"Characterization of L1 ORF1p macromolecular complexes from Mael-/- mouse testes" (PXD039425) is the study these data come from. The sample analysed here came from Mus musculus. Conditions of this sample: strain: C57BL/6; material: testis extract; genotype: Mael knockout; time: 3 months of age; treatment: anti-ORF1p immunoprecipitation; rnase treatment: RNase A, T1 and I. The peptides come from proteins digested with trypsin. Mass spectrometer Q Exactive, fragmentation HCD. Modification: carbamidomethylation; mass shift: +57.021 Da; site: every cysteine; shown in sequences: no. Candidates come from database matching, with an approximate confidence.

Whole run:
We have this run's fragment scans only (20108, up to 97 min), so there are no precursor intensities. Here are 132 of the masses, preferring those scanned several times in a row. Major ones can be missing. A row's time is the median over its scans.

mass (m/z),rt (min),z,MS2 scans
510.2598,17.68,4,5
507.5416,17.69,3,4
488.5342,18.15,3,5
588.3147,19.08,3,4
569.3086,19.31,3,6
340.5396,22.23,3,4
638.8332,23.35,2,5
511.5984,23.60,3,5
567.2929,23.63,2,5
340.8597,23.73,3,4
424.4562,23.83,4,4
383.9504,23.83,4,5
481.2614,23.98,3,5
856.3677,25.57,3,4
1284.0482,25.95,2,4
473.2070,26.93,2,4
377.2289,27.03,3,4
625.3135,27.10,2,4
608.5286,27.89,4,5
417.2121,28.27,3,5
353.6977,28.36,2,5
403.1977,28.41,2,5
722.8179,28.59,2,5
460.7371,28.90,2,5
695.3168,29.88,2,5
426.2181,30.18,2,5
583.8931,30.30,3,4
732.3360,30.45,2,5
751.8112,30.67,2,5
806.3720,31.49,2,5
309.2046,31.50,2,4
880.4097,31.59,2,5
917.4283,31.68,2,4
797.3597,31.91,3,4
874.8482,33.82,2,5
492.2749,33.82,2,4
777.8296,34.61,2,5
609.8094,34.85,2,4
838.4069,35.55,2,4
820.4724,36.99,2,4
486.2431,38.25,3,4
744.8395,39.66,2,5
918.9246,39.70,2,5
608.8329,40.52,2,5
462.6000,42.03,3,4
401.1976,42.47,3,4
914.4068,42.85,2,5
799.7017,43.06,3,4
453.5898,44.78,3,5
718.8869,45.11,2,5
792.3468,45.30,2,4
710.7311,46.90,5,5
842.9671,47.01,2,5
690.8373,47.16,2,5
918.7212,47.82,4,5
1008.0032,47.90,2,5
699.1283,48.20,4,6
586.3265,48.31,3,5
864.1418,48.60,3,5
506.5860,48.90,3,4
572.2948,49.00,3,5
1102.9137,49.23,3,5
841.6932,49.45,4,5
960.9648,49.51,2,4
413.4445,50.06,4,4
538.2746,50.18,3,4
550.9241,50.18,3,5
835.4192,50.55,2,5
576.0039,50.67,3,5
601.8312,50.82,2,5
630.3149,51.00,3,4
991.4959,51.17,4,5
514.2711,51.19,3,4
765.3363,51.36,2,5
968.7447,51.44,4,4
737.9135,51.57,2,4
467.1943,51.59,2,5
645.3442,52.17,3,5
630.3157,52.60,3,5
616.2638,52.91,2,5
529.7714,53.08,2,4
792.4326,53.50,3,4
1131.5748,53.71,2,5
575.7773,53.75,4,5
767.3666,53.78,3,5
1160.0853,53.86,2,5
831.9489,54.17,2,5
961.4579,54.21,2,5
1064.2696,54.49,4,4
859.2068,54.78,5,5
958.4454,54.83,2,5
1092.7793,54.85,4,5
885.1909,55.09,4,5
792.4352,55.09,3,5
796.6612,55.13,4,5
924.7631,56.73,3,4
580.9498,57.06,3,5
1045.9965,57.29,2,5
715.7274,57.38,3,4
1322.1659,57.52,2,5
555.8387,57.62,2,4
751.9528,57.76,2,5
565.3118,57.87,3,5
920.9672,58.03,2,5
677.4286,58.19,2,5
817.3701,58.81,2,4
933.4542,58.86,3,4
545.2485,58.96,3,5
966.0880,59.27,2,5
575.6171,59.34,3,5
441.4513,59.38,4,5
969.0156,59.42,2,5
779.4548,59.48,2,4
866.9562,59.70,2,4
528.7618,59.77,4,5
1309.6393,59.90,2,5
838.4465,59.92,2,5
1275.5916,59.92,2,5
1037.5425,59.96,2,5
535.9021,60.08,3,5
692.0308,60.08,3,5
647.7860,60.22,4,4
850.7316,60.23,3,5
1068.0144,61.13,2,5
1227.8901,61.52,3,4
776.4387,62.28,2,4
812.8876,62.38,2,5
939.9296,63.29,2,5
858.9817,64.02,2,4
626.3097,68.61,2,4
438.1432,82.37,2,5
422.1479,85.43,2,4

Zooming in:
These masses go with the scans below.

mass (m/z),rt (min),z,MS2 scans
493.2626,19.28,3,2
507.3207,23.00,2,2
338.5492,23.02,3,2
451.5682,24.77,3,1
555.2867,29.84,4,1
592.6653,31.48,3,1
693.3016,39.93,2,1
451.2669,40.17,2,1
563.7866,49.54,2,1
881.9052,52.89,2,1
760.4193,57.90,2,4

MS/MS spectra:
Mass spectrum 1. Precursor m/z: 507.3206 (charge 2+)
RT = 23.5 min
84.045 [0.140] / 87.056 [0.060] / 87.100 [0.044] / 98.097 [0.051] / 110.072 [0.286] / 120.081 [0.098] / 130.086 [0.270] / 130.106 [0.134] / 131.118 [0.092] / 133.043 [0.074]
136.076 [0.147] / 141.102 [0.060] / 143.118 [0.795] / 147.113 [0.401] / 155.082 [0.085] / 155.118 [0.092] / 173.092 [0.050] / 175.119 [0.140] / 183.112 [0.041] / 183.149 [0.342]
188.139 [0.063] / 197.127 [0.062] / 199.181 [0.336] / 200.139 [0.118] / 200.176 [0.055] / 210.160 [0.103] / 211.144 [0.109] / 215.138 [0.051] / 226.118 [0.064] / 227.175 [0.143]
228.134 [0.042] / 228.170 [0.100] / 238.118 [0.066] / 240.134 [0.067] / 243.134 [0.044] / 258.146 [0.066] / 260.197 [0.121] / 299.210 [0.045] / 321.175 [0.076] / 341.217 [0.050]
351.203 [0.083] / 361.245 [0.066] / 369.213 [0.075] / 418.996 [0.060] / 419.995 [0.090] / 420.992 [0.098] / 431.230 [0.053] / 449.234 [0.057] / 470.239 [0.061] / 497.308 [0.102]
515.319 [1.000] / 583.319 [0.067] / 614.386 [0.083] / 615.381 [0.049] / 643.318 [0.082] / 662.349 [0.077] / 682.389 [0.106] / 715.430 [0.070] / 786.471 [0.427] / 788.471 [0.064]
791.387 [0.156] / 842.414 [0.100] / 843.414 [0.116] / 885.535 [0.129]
Rank 1: KVATVPGTLK [0.99]
Peak labels:
130.086,y1-NH3
147.113,y1
200.176,a2
210.160,b2-H2O
211.144,b2-NH3
228.170,b2
260.197,y2
299.210,b3
361.245,y3
369.213,b8-NH3²⁺
497.308,y5-H2O
515.319,y5
614.386,y6
715.430,y7
786.471,y8
885.535,y9

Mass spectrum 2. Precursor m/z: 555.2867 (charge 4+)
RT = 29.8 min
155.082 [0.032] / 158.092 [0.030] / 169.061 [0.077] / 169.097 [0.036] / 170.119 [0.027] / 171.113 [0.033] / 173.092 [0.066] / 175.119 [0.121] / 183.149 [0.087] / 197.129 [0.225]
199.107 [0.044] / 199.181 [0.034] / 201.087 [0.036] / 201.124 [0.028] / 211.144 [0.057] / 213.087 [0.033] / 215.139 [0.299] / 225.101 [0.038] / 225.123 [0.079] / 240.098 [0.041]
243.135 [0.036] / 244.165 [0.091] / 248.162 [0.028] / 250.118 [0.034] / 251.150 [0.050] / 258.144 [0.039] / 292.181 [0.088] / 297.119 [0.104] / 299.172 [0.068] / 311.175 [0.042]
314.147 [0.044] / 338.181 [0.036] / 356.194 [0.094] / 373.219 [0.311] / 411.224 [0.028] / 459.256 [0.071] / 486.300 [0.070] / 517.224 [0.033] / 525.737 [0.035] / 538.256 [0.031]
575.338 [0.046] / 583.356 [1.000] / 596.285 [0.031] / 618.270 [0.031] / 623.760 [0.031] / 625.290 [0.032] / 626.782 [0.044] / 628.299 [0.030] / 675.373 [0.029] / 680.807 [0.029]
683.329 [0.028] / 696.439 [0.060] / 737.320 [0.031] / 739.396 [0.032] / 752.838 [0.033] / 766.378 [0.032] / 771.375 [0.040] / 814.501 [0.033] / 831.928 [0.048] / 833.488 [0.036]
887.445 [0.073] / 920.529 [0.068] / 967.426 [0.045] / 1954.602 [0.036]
Rank 1: EIGQQGQENADKSHIPLPTR [0.99]
Peak labels:
158.092,y1-NH3
171.113,int IG
175.119,y1
183.149,int IP-CO
199.107,int PT
211.144,int IP
215.139,a2
225.123,b2-H2O
243.135,b2
251.150,int HI
292.181,y5²⁺
299.172,int IGQ
314.147,int GQQ
338.181,int SHI
356.194,y3-NH3
373.219,y3
486.300,y4
538.256,b5-H2O
583.356,y5
696.439,y6
739.396,y13²⁺
752.838,b14-H2O²⁺
831.928,y15²⁺
833.488,y7
887.445,y16-NH3²⁺
920.529,y8

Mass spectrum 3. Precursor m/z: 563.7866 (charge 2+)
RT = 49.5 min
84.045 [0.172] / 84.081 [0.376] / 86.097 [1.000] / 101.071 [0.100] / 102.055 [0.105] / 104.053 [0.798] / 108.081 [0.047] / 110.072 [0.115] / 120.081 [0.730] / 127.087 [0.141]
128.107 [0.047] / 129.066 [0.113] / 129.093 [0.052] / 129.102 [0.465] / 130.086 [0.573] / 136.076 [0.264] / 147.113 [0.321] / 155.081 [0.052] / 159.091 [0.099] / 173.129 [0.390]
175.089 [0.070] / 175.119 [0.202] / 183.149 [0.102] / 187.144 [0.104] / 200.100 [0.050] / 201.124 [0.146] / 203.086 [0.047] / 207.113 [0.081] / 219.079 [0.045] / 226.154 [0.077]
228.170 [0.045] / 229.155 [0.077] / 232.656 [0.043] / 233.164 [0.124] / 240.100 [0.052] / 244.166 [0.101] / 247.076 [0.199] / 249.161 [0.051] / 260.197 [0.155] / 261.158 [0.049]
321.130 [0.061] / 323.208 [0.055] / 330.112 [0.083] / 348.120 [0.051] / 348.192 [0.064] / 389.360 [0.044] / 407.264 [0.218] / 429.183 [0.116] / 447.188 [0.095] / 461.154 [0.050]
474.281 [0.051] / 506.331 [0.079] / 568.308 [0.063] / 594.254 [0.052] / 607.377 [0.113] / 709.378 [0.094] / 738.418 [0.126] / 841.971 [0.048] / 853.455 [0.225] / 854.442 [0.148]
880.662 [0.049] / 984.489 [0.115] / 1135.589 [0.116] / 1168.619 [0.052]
Rank 1: AAMDMTVFLK [0.99]
Peak labels:
84.081,imm. K-NH3
86.097,imm. L/I
104.053,imm. M
120.081,imm. F
129.102,y1-H2O
130.086,y1-NH3
147.113,y1
173.129,int TV-CO
175.089,int AM-CO
201.124,int TV
203.086,int AM
219.079,int MD-CO
233.164,int FL-CO
247.076,int MD
260.197,y2
261.158,int FL
330.112,int DMT-H2O
348.120,int DMT
348.192,int TVF
407.264,y3
447.188,int DMTV
506.331,y4
607.377,y5
738.418,y6
853.455,y7
984.489,y8

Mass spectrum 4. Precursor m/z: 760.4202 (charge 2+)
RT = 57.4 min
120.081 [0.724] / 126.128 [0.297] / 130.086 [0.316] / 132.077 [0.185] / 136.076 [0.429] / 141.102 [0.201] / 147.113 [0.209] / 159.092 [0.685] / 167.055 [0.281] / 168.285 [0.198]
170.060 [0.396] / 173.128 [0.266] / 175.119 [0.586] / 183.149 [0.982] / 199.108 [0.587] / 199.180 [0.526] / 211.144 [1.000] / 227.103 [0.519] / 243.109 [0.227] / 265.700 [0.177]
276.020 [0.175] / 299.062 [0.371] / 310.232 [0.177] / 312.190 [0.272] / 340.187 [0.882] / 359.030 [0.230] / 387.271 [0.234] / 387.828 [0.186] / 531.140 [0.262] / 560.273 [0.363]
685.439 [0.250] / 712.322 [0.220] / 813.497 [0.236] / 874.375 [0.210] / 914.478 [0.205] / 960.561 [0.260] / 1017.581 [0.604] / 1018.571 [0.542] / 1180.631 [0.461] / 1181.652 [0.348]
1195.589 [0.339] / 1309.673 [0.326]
Rank 1: not identified

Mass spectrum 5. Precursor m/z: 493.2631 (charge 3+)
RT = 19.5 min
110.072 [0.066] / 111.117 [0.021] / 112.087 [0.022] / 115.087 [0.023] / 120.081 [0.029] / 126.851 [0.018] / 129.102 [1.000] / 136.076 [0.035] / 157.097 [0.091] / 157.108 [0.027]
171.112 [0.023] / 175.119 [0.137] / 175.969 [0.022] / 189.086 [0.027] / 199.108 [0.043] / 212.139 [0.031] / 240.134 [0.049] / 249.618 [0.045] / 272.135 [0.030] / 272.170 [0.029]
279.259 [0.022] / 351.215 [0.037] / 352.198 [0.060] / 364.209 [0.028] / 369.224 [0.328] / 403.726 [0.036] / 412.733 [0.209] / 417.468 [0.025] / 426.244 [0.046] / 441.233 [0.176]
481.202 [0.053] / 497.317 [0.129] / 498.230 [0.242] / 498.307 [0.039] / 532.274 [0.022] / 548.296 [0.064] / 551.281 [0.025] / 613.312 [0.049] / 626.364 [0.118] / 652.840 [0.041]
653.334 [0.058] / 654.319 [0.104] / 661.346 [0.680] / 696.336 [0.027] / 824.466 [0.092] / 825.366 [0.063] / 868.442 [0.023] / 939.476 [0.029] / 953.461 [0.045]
Rank 1: GVPERDPTEKPPR [0.99]
Peak labels:
112.087,imm. R-NH3
129.102,a2
157.097,b2
157.108,y1-H2O
171.112,int PT-CO
175.119,y1
199.108,int PT
272.135,int RD
272.170,y2
351.215,y3-H2O
352.198,y3-NH3
364.209,y6²⁺
369.224,y3
403.726,y7-H2O²⁺
412.733,y7²⁺
441.233,y11³⁺
497.317,y4
498.230,int PERD
548.296,y9²⁺
626.364,y5
652.840,y11-NH3²⁺
654.319,b6
661.346,y11²⁺
824.466,y7
939.476,y8

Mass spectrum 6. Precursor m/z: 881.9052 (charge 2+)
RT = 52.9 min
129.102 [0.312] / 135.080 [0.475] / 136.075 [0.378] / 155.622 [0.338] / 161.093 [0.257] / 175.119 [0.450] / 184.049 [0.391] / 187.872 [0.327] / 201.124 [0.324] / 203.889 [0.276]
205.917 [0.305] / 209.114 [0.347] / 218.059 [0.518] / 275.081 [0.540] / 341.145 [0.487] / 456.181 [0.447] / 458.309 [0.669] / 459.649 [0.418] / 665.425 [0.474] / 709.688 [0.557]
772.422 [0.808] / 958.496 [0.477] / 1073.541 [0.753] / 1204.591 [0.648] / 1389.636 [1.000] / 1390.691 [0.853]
Rank 1: GCGVGQMDWAQDLGLR [0.99]
Peak labels:
175.119,y1
218.059,b2
275.081,b3
458.309,y4
772.422,y7
958.496,y8
1073.541,y9
1204.591,y10
1389.636,y12

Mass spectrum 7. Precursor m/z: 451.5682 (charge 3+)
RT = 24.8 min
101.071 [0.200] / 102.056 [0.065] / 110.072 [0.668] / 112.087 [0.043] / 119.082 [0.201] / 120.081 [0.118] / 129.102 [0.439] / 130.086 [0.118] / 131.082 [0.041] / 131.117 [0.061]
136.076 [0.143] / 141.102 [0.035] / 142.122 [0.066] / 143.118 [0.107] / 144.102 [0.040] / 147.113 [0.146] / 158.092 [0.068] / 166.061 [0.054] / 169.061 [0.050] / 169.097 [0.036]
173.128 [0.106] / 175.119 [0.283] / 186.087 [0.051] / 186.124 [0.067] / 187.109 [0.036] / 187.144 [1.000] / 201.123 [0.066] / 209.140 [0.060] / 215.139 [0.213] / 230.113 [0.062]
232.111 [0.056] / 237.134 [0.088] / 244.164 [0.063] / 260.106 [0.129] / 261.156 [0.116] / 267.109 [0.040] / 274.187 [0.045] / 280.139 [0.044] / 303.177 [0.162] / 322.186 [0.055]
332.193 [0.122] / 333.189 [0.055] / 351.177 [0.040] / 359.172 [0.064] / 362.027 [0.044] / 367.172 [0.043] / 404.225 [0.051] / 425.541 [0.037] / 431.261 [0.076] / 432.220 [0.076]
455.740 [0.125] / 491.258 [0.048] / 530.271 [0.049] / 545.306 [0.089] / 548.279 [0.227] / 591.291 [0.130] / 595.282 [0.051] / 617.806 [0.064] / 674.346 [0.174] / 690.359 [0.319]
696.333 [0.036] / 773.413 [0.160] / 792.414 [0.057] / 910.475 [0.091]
Rank 1: TQNVHVEIEQR [0.99]
Peak labels:
101.071,imm. Q
102.056,imm. E
110.072,imm. H
112.087,imm. R-NH3
158.092,y1-NH3
175.119,y1
230.113,b2
303.177,y2
351.177,int NVH
432.220,y3
455.740,y7²⁺
545.306,y4
617.806,y10-NH3²⁺
674.346,y5
773.413,y6
910.475,y7

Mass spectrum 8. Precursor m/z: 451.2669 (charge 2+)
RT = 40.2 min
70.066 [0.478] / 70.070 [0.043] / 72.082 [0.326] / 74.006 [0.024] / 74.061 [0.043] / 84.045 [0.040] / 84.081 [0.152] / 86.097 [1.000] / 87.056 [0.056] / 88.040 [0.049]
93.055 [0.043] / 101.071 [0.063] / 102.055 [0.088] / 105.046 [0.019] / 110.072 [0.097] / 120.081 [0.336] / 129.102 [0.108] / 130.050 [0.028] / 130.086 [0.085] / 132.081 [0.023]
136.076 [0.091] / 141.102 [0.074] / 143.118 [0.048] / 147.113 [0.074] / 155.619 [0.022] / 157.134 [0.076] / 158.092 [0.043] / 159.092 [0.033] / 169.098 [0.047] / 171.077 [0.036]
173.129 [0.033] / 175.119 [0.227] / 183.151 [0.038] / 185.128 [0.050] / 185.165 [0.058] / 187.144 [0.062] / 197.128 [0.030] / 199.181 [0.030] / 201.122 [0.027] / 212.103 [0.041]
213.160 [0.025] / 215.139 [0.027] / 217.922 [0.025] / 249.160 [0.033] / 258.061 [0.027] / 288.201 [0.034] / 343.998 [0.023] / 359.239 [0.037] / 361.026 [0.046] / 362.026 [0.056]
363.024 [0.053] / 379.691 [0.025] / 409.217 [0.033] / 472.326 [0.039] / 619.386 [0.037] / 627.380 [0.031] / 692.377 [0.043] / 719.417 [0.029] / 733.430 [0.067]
Rank 1: APNFLLAR [0.95]
Peak labels:
70.066,imm. P
86.097,imm. L/I
87.056,imm. N
120.081,imm. F
141.102,a2
157.134,int LA-CO
158.092,y1-NH3
169.098,b2
175.119,y1
185.128,int LA
212.103,int PN
359.239,y3
472.326,y4
619.386,y5
733.430,y6

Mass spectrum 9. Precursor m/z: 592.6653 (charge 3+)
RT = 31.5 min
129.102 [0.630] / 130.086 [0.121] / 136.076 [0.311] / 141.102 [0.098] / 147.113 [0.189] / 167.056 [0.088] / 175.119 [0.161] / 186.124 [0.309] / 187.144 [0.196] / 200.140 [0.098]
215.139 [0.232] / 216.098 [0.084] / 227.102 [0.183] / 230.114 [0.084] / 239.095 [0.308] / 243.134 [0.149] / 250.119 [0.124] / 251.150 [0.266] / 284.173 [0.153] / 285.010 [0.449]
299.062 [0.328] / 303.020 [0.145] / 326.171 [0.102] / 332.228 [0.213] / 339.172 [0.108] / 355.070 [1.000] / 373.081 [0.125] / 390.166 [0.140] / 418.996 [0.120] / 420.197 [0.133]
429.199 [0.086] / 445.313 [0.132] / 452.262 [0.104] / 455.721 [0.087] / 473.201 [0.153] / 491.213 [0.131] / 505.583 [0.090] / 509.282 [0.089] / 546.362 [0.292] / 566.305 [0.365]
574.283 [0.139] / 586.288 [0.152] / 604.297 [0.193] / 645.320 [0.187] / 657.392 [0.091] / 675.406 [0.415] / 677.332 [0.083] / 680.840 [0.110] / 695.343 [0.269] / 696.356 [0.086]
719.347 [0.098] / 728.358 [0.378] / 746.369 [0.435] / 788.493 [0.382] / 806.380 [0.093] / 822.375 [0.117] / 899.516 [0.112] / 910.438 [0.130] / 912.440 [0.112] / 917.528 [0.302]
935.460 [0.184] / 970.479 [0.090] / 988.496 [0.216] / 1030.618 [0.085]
Rank 1: KTQSEATLEIETLGKK [0.99]
Peak labels:
129.102,y1-H2O
130.086,y1-NH3
147.113,y1
332.228,y3
445.313,y4
546.362,y5
574.283,b5
645.320,b6
657.392,y6-H2O
675.406,y6
728.358,b7-H2O
746.369,b7
788.493,y7
899.516,y8-H2O
917.528,y8
970.479,b9-H2O
988.496,b9
1030.618,y9

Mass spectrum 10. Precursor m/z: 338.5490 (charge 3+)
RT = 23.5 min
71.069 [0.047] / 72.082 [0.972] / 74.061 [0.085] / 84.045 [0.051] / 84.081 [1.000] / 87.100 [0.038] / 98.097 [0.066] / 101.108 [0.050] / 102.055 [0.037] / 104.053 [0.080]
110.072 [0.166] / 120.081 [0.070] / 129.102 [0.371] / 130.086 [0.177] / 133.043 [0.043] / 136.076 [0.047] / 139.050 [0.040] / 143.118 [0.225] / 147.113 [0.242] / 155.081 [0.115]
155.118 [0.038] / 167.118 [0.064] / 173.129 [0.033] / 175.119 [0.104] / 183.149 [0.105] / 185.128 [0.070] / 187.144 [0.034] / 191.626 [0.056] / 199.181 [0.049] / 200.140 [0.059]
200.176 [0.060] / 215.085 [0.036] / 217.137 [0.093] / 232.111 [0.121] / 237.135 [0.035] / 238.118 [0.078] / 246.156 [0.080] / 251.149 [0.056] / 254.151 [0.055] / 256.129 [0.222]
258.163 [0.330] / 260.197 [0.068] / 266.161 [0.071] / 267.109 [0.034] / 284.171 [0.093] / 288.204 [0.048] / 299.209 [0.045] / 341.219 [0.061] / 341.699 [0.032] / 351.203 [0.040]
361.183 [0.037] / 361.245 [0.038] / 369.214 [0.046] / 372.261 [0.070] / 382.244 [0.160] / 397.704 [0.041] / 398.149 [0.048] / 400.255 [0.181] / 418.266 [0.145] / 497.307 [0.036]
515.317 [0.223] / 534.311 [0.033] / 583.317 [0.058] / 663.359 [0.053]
The same neutral mass as scan 1, in a different charge state and at about the same time. Shared peaks include scan 1's b3, y1, y2, y3 and y5.
Rank 1: KVATVPGTLK [0.99]
Peak labels:
72.082,imm. V
74.061,y1²⁺
84.081,imm. K-NH3
101.108,a1
129.102,y1-H2O
130.086,y1-NH3
147.113,y1
191.626,b4-H2O²⁺
200.176,a2
238.118,int PGT-H2O
254.151,int VPG
256.129,int PGT
258.163,y5²⁺
260.197,y2
299.209,b3
361.245,y3
369.214,b8-NH3²⁺
372.261,a4
382.244,b4-H2O
400.255,b4
418.266,y4
497.307,y5-H2O
515.317,y5

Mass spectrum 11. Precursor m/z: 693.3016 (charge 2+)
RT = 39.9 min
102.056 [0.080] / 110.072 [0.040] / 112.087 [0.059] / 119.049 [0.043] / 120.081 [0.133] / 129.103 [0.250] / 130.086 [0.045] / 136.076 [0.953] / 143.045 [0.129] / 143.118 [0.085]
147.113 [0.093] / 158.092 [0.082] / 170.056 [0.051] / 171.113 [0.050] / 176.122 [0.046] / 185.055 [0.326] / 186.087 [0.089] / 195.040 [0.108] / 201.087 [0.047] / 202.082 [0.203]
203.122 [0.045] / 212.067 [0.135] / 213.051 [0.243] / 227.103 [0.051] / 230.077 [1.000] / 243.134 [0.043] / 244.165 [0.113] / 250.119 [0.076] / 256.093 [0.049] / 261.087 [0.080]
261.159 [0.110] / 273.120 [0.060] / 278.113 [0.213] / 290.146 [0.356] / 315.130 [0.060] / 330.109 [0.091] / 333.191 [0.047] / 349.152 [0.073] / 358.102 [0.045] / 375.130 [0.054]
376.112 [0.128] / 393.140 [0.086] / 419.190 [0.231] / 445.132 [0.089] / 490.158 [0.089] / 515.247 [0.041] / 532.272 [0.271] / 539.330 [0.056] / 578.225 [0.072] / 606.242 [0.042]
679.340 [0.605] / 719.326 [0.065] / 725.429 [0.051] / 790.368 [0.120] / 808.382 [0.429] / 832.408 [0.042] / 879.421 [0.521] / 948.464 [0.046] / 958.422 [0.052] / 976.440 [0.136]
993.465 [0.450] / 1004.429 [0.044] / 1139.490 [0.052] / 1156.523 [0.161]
Rank 1: DNYNAEFLEDR [0.99]
Peak labels:
102.056,imm. E
112.087,imm. R-NH3
120.081,imm. F
136.076,imm. Y
158.092,y1-NH3
186.087,int NA
201.087,int AE
202.082,a2
212.067,b2-H2O
213.051,b2-NH3
230.077,b2
243.134,int LE
250.119,int NY-CO
261.159,int FL
273.120,y2-NH3
278.113,int NY
290.146,y2
315.130,int NAE
349.152,int YNA
375.130,b3-H2O
376.112,b3-NH3
393.140,b3
419.190,y3
490.158,b4-NH3
515.247,y4-NH3
532.272,y4
578.225,b5
679.340,y5
790.368,y6-H2O
808.382,y6
879.421,y7
976.440,y8-NH3
993.465,y8
1139.490,y9-NH3
1156.523,y9

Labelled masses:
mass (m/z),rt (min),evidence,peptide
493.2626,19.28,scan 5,GVPERDPTEKPPR
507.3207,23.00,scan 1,KVATVPGTLK
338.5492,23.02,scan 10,KVATVPGTLK
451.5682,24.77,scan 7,TQNVHVEIEQR
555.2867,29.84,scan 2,EIGQQGQENADKSHIPLPTR
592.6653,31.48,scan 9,KTQSEATLEIETLGKK
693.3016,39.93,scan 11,DNYNAEFLEDR
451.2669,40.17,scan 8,APNFLLAR
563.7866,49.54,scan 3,AAMDMTVFLK
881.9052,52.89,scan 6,GCGVGQMDWAQDLGLR
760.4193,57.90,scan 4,unassigned